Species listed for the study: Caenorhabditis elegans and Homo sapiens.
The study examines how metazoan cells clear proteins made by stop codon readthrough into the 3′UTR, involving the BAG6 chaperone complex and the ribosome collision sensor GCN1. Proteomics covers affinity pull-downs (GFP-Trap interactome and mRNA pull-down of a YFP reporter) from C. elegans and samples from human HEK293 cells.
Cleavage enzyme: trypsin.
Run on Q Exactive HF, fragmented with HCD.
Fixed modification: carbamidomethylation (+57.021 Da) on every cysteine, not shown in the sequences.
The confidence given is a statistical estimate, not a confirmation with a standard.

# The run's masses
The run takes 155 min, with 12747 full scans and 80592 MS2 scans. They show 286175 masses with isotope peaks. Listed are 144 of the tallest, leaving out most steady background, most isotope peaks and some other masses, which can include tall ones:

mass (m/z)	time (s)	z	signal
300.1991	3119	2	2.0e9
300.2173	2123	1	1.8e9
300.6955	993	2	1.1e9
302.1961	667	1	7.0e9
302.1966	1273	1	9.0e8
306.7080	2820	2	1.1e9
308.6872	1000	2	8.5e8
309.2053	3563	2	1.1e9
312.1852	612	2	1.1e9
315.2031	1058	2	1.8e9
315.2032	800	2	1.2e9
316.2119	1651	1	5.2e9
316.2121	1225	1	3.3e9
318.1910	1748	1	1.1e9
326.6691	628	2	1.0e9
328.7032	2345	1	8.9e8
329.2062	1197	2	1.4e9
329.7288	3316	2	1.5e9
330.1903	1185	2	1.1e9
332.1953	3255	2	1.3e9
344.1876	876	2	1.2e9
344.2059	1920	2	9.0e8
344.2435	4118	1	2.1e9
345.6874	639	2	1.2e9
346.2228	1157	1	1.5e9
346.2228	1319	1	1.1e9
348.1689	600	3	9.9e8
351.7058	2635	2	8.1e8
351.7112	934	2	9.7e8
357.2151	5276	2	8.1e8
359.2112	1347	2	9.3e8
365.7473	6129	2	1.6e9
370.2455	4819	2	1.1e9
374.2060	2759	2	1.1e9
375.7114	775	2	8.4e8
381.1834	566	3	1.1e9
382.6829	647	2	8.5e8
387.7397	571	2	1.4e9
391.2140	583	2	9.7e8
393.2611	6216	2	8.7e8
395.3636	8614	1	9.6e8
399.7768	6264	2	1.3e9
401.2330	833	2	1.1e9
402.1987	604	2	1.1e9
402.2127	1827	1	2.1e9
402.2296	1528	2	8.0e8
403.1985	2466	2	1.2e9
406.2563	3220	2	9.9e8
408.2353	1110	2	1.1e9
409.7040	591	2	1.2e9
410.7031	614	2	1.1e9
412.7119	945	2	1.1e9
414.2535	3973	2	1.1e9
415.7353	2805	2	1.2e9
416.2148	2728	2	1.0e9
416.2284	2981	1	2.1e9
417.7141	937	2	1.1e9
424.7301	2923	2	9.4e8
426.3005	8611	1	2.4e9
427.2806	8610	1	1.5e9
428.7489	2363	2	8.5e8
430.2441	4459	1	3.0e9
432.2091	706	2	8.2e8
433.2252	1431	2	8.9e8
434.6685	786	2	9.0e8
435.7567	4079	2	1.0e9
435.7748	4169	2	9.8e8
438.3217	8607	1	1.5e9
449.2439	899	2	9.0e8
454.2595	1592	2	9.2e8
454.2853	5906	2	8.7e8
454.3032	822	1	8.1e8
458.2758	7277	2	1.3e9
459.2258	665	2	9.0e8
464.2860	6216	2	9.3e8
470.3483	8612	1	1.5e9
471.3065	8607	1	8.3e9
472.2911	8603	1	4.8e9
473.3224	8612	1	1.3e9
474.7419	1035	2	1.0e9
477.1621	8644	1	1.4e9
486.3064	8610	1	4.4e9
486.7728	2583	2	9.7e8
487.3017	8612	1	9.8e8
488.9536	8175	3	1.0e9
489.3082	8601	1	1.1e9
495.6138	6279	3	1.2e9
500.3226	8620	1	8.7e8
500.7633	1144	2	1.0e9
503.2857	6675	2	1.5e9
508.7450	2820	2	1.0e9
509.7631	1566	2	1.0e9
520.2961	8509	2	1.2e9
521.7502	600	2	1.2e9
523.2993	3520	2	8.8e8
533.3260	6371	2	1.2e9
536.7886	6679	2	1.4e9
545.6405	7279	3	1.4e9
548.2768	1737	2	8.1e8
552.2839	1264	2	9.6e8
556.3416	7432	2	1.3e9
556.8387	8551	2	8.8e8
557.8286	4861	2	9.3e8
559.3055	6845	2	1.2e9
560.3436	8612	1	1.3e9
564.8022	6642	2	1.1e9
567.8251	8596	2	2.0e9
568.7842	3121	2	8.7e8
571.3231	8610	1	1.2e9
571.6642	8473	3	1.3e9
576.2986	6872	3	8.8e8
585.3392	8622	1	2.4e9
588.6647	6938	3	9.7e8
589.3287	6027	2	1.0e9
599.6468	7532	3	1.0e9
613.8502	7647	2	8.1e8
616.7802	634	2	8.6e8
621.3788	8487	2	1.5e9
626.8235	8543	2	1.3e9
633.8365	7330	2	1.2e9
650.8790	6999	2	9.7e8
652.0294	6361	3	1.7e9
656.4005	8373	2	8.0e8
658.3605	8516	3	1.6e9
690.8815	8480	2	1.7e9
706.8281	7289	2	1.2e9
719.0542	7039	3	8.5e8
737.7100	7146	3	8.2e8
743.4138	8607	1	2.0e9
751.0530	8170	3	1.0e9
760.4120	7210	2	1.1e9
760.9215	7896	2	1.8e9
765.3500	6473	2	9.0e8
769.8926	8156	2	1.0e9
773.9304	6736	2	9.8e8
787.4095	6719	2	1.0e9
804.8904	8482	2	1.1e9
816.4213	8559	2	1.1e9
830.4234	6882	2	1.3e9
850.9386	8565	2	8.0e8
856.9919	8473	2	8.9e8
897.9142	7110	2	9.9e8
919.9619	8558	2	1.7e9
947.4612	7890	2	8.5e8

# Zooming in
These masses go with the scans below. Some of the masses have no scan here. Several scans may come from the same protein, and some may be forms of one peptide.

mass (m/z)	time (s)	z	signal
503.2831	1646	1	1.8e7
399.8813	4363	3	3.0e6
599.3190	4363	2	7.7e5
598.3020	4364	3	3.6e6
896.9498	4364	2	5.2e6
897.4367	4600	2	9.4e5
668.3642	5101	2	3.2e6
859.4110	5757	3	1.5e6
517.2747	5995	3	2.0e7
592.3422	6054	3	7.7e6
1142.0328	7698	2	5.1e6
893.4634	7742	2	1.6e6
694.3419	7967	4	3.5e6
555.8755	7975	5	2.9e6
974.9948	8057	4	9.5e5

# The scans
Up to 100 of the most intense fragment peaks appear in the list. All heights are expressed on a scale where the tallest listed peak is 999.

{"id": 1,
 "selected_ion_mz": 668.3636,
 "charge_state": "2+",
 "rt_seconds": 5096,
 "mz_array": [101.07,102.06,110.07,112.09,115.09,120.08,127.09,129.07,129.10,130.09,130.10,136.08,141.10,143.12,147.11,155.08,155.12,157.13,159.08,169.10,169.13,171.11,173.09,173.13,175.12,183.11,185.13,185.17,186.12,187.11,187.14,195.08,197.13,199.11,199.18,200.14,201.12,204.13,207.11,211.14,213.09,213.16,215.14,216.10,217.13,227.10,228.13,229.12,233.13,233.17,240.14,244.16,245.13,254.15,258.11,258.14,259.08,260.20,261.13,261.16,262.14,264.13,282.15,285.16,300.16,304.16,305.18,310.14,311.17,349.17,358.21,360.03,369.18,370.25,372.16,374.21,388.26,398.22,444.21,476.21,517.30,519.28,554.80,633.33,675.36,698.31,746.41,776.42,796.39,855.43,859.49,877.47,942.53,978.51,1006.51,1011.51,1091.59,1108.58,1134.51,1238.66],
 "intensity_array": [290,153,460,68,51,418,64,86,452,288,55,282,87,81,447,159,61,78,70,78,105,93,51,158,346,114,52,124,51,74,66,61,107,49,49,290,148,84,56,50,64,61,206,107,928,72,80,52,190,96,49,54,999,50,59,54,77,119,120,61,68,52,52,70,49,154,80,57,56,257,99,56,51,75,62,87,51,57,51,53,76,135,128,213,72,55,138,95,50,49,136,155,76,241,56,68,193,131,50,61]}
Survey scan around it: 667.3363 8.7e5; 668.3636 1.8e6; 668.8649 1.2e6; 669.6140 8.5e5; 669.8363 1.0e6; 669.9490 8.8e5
Identified fragments:
- y1 +K, 147.11
- y2 +I, 260.20
- y3 +Q, 388.26
- y4 +E, 517.30
- y6 +SA, 675.36
- y7 +T, 776.42
- y8 +T, 877.47
- y9 +T, 978.51
- y10 +I, 1091.59
- y11 +F, 1238.66
- b2 +PF, 245.13
- b3 +I, 358.21
- y1-H2O, 129.10
- y1-NH3, 130.09
- y3-H2O, 370.25
- a2, 217.13
- immonium Q, 101.07
- immonium E, 102.06
- immonium F, 120.08
Best hit: PFITTTSAEQIK, probability 99%

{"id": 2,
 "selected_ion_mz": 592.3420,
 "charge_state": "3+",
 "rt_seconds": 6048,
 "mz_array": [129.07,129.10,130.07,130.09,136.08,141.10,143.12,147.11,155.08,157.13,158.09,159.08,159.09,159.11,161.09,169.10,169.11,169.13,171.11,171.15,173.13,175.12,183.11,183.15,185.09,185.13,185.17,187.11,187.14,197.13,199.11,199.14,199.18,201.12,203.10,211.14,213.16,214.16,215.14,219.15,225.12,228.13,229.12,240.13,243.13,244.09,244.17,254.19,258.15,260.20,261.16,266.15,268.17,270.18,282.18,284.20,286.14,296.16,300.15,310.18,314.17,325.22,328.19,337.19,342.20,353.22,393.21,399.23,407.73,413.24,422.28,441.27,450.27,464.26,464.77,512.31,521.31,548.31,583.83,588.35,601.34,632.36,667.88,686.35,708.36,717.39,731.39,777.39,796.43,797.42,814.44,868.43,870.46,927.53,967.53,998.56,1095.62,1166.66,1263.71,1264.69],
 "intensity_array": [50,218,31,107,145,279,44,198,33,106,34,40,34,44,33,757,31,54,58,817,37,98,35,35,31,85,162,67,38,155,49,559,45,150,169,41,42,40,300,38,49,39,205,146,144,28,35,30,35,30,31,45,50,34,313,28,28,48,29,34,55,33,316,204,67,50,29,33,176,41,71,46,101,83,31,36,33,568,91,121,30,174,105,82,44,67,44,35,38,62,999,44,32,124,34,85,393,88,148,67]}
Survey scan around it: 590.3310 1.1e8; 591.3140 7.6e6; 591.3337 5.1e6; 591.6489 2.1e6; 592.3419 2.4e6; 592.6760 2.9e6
Identified fragments:
- y1 +K, 147.11
- y5, 588.35
- y6 +E, 717.39
- y7 +P, 814.44
- y7²⁺, 407.73
- y8 +L, 927.53
- y9 +A, 998.56
- y10 +P, 1095.62
- y10²⁺, 548.31
- y11 +A, 1166.66
- y11²⁺, 583.83
- y12 +P, 1263.71
- y12²⁺, 632.36
- y13²⁺ +A, 667.88
- b2 +VV, 199.14
- b3 +E, 328.19
- b4 +I, 441.27
- b5 +A, 512.31
- y1-H2O, 129.10
- y1-NH3, 130.09
- y2-H2O, 258.15
- y7-H2O, 796.43
- y7-NH3, 797.42
- b3-H2O, 310.18
- a2, 171.15
- internal AP-CO, 141.10
- internal IA-CO, 157.13
- internal AP, 169.10
- internal LP-CO, 183.15
- internal IA, 185.13
- internal VE-CO, 201.12
- internal LP, 211.14
- internal EI-CO, 215.14
- internal EI-H2O, 225.12
- internal VE, 229.12
- internal APA, 240.13
- internal EI, 243.13
- internal PAP, 266.15
- internal IAP, 282.18
- internal EGV, 286.14
- internal EIA-H2O, 296.16
- internal EIA, 314.17
- internal APAP, 337.19
- internal VEI, 342.20
- internal IAPA, 353.22
- internal VEIA, 413.24
- internal PAPAL, 450.27
Best hit: VVEIAPAPALPEGVREK, probability 99%

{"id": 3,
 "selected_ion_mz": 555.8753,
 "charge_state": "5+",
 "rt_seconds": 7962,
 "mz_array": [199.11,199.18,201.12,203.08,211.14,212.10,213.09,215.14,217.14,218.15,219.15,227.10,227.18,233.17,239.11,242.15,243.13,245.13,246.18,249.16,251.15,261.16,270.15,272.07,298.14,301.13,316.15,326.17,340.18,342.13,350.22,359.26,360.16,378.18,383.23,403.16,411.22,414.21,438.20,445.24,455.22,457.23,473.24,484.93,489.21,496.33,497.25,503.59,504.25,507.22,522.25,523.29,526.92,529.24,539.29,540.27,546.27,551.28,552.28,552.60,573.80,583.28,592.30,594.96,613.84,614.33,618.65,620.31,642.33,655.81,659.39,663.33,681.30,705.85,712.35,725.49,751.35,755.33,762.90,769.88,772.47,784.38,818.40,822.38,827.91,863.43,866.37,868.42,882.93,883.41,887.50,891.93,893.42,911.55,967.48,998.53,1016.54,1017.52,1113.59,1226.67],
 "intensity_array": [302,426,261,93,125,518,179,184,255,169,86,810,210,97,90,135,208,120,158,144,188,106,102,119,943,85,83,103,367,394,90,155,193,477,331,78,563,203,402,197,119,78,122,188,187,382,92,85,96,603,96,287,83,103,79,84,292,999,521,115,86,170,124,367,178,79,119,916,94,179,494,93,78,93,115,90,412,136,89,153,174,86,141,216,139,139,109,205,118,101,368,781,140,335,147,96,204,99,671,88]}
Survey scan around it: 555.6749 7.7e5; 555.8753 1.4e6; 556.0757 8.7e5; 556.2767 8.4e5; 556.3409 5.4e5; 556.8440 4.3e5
Identified fragments:
- y2 +AK, 218.15
- y3 +C, 378.18
- y4 +E, 507.22
- y5 +L, 620.31
- y6 +M, 751.35
- y7 +A, 822.38
- y8 +A, 893.42
- b2 +FP, 245.13
- b3 +D, 360.16
- b4 +I, 473.24
- b13³⁺, 504.25
- b15²⁺ +SG, 827.91
- b15³⁺, 552.28
- b16²⁺ +A, 863.43
- b17²⁺ +G, 891.93
- b17³⁺, 594.96
- y2-NH3, 201.12
- y4-H2O, 489.21
- b4-H2O, 455.22
- b17-H2O²⁺, 882.93
- a2, 217.14
- a4, 445.24
- internal VAA, 242.15
- internal PDI, 326.17
- internal LEC, 403.16
Best hit: FPDIPIHVHTHDTSGAGVAAMLECAK picked at isotope +1, probability 99%

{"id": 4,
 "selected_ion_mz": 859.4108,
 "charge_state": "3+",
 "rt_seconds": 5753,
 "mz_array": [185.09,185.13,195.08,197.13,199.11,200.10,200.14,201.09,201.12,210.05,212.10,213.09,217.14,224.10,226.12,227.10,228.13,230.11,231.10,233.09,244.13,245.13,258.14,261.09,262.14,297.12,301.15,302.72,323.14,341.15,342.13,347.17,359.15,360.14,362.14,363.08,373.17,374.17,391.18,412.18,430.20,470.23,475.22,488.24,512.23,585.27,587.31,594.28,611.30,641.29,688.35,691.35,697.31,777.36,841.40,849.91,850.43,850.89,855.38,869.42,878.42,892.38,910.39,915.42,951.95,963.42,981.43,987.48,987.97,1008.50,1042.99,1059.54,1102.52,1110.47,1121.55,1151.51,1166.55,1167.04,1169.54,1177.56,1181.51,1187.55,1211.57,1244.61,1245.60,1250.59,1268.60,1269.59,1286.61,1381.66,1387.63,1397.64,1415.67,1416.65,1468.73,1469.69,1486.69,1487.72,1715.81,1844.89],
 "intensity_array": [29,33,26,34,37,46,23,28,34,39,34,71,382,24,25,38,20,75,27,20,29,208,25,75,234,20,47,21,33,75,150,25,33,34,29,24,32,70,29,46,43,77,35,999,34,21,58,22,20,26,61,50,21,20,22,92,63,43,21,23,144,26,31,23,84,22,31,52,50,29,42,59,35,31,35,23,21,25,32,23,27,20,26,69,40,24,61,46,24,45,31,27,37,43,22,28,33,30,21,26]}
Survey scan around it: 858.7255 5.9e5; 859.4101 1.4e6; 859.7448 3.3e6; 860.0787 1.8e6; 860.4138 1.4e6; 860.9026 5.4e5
Identified fragments:
- y2 +DK, 262.14
- y3 +E, 391.18
- y4 +P, 488.24
- y5 +V, 587.31
- y6 +T, 688.35
- y11, 1059.54
- y13 +GQ, 1244.61
- y14 +H, 1381.66
- y14²⁺, 691.35
- y17²⁺ +PGY, 849.91
- y19²⁺ +FG, 951.95
- y20²⁺ +A, 987.48
- y23²⁺ +ETQ, 1166.55
- b2 +LM, 245.13
- b3 +E, 374.17
- b4 +T, 475.22
- b8, 878.42
- y2-H2O, 244.13
- y3-H2O, 373.17
- y4-H2O, 470.23
- y17-NH3²⁺, 841.40
- y18-H2O²⁺, 869.42
- y21-NH3²⁺, 1042.99
- b5-H2O, 585.27
- b11-H2O, 1177.56
- a2, 217.14
- internal VP, 197.13
- internal PE-CO, 199.11
- internal QA, 200.10
- internal VT, 201.12
- internal GPG, 212.10
- internal ET-H2O, 213.09
- internal PE, 227.10
- internal TQ, 230.11
- internal ET, 231.10
- internal ME-CO, 233.09
- internal TGV, 258.14
- internal ME, 261.09
- internal TQA, 301.15
- internal ETQ-H2O, 341.15
- internal PED, 342.13
- internal QAF, 347.17
- internal ETQ, 359.15
- internal MET, 362.14
- internal ETQA, 430.20
Best hit: LMETQAFGPGYHGQGGTGVTVPEDK, probability 99%

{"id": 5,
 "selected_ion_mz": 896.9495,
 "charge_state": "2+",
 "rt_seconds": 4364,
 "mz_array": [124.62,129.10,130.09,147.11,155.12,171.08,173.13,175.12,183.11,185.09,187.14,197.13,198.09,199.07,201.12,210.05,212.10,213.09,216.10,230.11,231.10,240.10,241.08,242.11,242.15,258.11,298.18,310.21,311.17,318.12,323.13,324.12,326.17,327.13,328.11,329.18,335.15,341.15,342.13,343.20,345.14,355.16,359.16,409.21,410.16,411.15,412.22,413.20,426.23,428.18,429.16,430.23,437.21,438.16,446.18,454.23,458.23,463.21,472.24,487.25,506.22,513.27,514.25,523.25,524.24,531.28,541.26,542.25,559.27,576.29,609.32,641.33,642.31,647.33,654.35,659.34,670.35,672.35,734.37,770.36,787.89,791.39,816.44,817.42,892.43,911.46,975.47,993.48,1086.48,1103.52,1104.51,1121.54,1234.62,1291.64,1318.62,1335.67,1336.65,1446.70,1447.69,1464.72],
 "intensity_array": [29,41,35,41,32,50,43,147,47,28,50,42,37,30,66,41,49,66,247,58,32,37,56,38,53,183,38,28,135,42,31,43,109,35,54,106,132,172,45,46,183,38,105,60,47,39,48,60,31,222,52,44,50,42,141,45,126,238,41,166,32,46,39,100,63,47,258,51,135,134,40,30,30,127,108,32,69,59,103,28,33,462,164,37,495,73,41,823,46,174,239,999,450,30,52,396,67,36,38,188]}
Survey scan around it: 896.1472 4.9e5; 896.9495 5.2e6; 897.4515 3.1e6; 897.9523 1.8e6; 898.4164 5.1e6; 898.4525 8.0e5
Identified fragments:
- y1 +R, 175.12
- y2 +C, 335.15
- y3 +Q, 463.21
- y4 +I, 576.29
- y5 +A, 647.33
- y6 +S, 734.37
- y7 +G, 791.39
- y8 +T, 892.43
- y9 +T, 993.48
- y10 +Q, 1121.54
- y11 +I, 1234.62
- y12 +T, 1335.67
- y13 +E, 1464.72
- b2 +LS, 201.12
- b3 +Q, 329.18
- b4 +E, 458.23
- b5 +T, 559.27
- b6 +I, 672.35
- y2-NH3, 318.12
- y3-NH3, 446.18
- y9-H2O, 975.47
- y10-H2O, 1103.52
- y10-NH3, 1104.51
- y12-H2O²⁺, 659.34
- y13-H2O, 1446.70
- y13-NH3, 1447.69
- y14-H2O²⁺, 787.89
- b2-H2O, 183.11
- b3-H2O, 311.17
- b5-H2O, 541.26
- b6-H2O, 654.35
- a2, 173.13
- a4, 430.23
- a5, 531.28
- internal SQ-H2O, 198.09
- internal QT-H2O, 212.10
- internal ET-H2O, 213.09
- internal SQ, 216.10
- internal QT, 230.11
- internal ET, 231.10
- internal QE-H2O, 240.10
- internal IQ, 242.15
- internal QE, 258.11
- internal SQE-H2O, 327.13
- internal QET-H2O, 341.15
- internal TIQ, 343.20
- internal SQE, 345.14
- internal QET, 359.16
- internal QETI, 472.24
Best hit: LSQETIQTTGSAIQCR, probability 99%

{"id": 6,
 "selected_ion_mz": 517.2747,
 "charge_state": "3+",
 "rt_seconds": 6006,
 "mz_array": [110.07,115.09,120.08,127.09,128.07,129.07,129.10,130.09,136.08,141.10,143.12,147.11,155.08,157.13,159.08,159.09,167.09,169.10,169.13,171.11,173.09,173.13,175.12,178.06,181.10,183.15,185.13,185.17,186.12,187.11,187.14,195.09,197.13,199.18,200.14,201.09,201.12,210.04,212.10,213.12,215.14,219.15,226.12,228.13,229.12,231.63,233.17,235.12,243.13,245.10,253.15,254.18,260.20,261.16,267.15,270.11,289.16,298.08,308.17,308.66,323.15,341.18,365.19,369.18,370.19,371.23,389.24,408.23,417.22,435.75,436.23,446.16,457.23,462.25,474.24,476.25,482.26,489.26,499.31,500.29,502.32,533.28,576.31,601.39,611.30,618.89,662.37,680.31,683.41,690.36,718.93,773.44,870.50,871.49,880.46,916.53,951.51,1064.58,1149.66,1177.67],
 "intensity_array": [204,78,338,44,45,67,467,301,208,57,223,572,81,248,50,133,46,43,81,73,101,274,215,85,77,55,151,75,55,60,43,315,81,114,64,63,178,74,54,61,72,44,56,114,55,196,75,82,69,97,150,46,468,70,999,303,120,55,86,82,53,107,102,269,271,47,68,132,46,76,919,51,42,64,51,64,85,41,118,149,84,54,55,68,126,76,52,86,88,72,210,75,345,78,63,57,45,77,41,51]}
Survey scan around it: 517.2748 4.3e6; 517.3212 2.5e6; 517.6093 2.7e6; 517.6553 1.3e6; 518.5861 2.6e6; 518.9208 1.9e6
Identified fragments:
- y1 +K, 147.11
- y2 +L, 260.20
- y3 +E, 389.24
- y4 +L, 502.32
- y5 +V, 601.39
- y7 +GD, 773.44
- y8 +P, 870.50
- y8²⁺, 435.75
- b2 +GH, 195.09
- b3 +I, 308.17
- b4 +G, 365.19
- b5 +A, 436.23
- b6 +P, 533.28
- b6²⁺, 267.15
- b7 +M[Oxidation], 680.31
- y1-H2O, 129.10
- y1-NH3, 130.09
- y3-H2O, 371.23
- a2, 167.09
- a5, 408.23
- internal GAP, 226.12
- internal PGD, 270.11
- internal DVLE, 457.23
- internal PGDVL, 482.26
- internal PGDVLE, 611.30
- immonium H, 110.07
Best hit: GHIGAPM[Oxidation]PGDVLELK, probability 99%

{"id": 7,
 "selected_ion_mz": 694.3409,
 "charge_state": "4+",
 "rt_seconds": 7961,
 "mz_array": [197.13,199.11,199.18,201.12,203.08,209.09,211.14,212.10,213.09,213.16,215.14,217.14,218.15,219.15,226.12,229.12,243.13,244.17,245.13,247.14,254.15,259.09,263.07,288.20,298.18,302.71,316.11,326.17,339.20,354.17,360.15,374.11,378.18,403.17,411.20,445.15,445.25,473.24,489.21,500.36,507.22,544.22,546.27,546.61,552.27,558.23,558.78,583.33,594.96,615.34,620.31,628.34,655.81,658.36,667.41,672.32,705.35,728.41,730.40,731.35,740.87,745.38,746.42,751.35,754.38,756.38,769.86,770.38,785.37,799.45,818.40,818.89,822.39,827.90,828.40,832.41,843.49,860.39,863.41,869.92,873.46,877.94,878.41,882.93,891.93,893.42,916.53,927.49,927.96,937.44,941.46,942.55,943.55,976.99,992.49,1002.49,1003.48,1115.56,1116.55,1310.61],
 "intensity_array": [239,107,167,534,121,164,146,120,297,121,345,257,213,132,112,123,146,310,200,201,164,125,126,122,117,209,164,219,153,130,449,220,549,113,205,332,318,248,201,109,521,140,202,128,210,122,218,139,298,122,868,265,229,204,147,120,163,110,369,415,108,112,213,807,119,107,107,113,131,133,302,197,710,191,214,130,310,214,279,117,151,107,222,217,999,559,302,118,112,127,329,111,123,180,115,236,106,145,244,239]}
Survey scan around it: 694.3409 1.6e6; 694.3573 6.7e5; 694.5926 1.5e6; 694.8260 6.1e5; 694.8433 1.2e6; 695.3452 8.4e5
Identified fragments:
- y2 +AK, 218.15
- y3 +C, 378.18
- y4 +E, 507.22
- y5 +L, 620.31
- y6 +M, 751.35
- y7 +A, 822.39
- y8 +A, 893.42
- y9 +V, 992.49
- b2 +FP, 245.13
- b3 +D, 360.15
- b4 +I, 473.24
- b12²⁺, 705.35
- b15²⁺ +TSG, 827.90
- b15³⁺, 552.27
- b16²⁺ +A, 863.41
- b17²⁺ +G, 891.93
- b17³⁺, 594.96
- b18²⁺ +V, 941.46
- b19²⁺ +A, 976.99
- y2-NH3, 201.12
- y4-H2O, 489.21
- b15-H2O²⁺, 818.89
- b17-H2O²⁺, 882.93
- b20-H2O²⁺, 1003.48
- a2, 217.14
- internal AM, 203.08
- internal IP, 211.14
- internal PD, 213.09
- internal LE-CO, 215.14
- internal DI, 229.12
- internal LE, 243.13
- internal PDI, 326.17
- internal LEC, 403.17
- b15²⁺ 13C, 828.40
Best hit: FPDIPIHVHTHDTSGAGVAAMLECAK, probability 99%

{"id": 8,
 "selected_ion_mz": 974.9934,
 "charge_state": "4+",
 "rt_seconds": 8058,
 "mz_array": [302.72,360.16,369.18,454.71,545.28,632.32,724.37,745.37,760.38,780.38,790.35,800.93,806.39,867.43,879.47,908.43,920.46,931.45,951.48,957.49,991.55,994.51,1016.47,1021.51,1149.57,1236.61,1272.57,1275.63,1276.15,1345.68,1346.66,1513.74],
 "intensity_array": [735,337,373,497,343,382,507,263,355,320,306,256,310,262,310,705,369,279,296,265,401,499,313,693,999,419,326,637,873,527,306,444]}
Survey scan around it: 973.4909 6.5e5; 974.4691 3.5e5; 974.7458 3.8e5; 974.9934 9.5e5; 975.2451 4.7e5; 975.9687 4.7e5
Identified fragments:
- y4, 545.28
- y6 +QS, 760.38
- y8 +QQ, 1016.47
- y12, 1513.74
- y23²⁺, 1275.63
- b9, 908.43
- b9²⁺, 454.71
- b10 +L, 1021.51
- b11 +Q, 1149.57
- b13 +PV, 1345.68
- internal PGVN[Deamidated], 369.18
Best hit: AVSAHGEQQLQPVPGVN[Deamidated]GVDLNAVLQQQQQQSQNQR picked at isotope +2, probability 45%; else AVSAHGEQQLQPVPGVNGVDLN[Deamidated]AVLQQQQQQSQNQR picked at isotope +2, probability 10%

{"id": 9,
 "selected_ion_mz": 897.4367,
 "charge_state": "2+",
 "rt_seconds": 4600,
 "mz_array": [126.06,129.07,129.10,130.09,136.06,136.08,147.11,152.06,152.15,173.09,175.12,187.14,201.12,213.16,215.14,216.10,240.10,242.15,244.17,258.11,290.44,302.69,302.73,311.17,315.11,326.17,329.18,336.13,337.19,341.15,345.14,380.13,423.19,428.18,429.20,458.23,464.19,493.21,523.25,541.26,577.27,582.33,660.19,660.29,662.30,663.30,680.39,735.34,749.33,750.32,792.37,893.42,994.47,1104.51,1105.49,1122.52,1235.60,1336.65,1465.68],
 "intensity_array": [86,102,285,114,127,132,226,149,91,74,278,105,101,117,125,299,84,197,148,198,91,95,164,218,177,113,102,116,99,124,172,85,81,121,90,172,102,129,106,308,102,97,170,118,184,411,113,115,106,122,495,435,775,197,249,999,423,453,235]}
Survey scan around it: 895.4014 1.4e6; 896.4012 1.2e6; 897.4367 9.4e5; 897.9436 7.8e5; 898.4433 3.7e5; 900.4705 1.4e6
Compared with scan 5, this peptide measures about 0.97 Da heavier. The peaks in common include that scan's b2, b3, b4 and y1. Shifted by that mass: that scan's y3 to 464.19, y4 to 577.27, y6 to 735.34, y7 to 792.37, y8 to 893.42.
Identified fragments:
- y1 +R, 175.12
- y3 +Q[Deamidated]C, 464.19
- y4 +I, 577.27
- y6 +SA, 735.34
- y7 +G, 792.37
- y8 +T, 893.42
- y9 +T, 994.47
- y10 +Q, 1122.52
- y11 +I, 1235.60
- y12 +T, 1336.65
- y13 +E, 1465.68
- b2 +LS, 201.12
- b3 +Q, 329.18
- b4 +E, 458.23
- y10-H2O, 1104.51
- y10-NH3, 1105.49
- b3-H2O, 311.17
- b5-H2O, 541.26
- internal TI-CO, 187.14
- internal TI, 215.14
- internal SQ, 216.10
- internal QE-H2O, 240.10
- internal IQ, 242.15
- internal QE, 258.11
- internal SQE, 345.14
Best hit: LSQETIQTTGSAIQ[Deamidated]CR, probability 99%

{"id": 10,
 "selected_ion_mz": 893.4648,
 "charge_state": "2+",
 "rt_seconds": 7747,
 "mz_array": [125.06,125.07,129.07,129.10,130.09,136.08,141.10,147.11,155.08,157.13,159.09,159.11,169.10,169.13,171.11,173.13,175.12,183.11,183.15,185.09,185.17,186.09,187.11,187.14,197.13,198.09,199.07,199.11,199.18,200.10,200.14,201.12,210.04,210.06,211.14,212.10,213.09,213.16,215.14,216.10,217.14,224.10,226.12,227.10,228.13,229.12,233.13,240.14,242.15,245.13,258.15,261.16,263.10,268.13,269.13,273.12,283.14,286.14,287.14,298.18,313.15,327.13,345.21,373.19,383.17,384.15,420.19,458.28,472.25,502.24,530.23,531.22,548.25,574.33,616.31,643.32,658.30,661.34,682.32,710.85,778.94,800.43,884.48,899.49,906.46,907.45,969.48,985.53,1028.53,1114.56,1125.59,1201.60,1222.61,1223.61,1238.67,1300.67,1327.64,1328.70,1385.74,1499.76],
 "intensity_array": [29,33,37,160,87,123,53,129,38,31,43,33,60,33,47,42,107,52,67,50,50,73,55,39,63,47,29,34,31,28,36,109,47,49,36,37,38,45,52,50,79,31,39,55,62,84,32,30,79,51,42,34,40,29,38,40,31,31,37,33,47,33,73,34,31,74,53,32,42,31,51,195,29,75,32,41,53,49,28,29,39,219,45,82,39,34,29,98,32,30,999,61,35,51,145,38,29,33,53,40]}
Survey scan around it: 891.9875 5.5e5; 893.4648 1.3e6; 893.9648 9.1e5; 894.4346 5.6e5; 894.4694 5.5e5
Identified fragments:
- y1 +R, 175.12
- y5, 574.33
- y7 +PE, 800.43
- y8 +V, 899.49
- y9 +E, 1028.53
- y10 +P, 1125.59
- y11 +L, 1238.67
- y12 +F, 1385.74
- y13 +N, 1499.76
- b2 +QS, 216.10
- b3 +A, 287.14
- b5 +NF, 548.25
- b6 +L, 661.34
- b2-H2O, 198.09
- b2-NH3, 199.07
- b3-H2O, 269.13
- b4-H2O, 383.17
- b4-NH3, 384.15
- b5-H2O, 530.23
- b5-NH3, 531.22
- b6-H2O, 643.32
- b9-NH3, 969.48
- internal SAN, 273.12
- internal SANF, 420.19
- internal NFLP, 472.25
Best hit: QSANFLPEVPETQLGR, probability 99%

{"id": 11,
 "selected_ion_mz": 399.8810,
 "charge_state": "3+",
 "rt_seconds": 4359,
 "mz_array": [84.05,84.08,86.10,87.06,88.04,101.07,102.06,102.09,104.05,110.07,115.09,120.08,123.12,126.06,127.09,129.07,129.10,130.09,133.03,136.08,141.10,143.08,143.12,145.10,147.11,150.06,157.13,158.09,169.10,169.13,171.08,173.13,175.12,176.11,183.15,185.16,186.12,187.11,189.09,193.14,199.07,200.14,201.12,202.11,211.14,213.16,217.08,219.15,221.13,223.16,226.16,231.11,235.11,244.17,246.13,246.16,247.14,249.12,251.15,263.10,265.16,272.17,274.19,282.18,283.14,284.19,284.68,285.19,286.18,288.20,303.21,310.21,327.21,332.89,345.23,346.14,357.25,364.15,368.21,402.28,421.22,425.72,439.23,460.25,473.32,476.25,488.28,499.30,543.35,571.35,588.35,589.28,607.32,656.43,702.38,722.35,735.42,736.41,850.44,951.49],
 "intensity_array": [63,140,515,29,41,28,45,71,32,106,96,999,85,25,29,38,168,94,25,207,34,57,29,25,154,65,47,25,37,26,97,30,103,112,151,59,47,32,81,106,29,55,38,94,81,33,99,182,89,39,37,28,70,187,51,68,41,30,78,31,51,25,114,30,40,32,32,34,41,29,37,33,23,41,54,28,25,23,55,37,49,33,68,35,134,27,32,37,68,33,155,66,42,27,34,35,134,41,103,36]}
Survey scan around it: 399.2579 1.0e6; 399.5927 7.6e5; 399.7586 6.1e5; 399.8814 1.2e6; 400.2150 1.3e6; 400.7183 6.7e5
Identified fragments:
- y1 +K, 147.11
- y2 +R, 303.21
- y3 +V, 402.28
- y4 +A, 473.32
- y5 +D, 588.35
- y6 +F, 735.42
- y6²⁺, 368.21
- y7 +D, 850.44
- y7²⁺, 425.72
- y8 +T, 951.49
- y8²⁺, 476.25
- y1-H2O, 129.10
- y1-NH3, 130.09
- y2-NH3, 286.18
- a2, 219.15
- internal FTD-H2O, 346.14
- internal FTD, 364.15
- immonium K-NH3, 84.08
- immonium D, 88.04
- immonium F, 120.08
Best hit: VFTDFDAVRK, probability 99%

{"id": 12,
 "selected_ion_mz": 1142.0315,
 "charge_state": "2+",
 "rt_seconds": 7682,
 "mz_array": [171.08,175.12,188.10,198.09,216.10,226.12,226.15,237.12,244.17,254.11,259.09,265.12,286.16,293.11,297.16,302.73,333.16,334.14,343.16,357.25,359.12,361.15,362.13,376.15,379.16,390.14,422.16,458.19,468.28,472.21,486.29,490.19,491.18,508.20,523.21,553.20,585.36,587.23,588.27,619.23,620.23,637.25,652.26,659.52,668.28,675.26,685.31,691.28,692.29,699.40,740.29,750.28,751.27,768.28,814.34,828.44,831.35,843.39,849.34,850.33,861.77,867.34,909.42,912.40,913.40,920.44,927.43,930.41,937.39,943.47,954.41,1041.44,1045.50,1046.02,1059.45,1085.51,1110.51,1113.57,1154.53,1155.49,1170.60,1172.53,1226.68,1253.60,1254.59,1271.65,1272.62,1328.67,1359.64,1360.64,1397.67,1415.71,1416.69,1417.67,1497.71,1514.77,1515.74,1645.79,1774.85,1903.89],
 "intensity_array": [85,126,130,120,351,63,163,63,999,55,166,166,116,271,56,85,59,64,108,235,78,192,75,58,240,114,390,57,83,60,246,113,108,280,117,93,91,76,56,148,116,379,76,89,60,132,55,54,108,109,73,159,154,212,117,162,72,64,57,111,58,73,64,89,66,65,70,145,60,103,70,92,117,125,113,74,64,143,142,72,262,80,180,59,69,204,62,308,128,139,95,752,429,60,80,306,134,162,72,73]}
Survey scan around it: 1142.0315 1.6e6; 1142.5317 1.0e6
Identified fragments: no assignments
Best hit: none found
Seems to contain ions of: NTYEEMVSGTGGLDENVELPK, charge 2, m/z 1141.53; its peaks: b2 216.10, y2 244.17, y3 357.25, b3 379.16, y4 486.29, b4 508.20, y5 585.36, b5 637.25, y6 699.40, b6 768.28, y7 828.44, y8 943.47, y10 1113.57, y11 1170.60, y12 1271.65, y13 1328.67, y14 1415.71, y15 1514.77, y17 1774.85, y18 1903.89

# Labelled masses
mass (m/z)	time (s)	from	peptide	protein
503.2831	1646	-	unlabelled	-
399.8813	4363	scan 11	VFTDFDAVRK	drp-1
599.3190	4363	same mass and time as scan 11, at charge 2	VFTDFDAVRK	drp-1
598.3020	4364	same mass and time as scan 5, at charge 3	LSQETIQTTGSAIQCR	pyc-1
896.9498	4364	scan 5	LSQETIQTTGSAIQCR	pyc-1
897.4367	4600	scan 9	LSQETIQTTGSAIQ[Deamidated]CR	pyc-1
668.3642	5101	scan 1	PFITTTSAEQIK	mma-1
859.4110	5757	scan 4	LMETQAFGPGYHGQGGTGVTVPEDK	gly-3
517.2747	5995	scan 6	GHIGAPM[Oxidation]PGDVLELK	pyc-1
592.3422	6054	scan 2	VVEIAPAPALPEGVREK	pyc-1
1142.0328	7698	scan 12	unlabelled	-
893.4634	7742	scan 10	QSANFLPEVPETQLGR	drp-1
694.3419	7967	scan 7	FPDIPIHVHTHDTSGAGVAAMLECAK	pyc-1
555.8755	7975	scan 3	FPDIPIHVHTHDTSGAGVAAMLECAK picked at isotope +1	pyc-1
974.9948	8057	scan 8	AVSAHGEQQLQPVPGVN[Deamidated]GVDLNAVLQQQQQQSQNQR picked at isotope +2 (only a guess)	drp-1, if the peptide is right

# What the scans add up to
- Scans 2, 3, 5, 6, 7 and 9: 4 peptides of Pyruvate carboxylase 1 (pyc-1, O17732). These scans cover residues 269-285, 357-372, 759-784 and 1106-1120 of its 1175 residues.
- Scans 10 and 11: 2 peptides of Dynamin-1-like protein drp-1 (drp-1, Q8WQC9). These scans cover residues 102-111 and 595-610 of its 712 residues. Scan 8 may belong here too.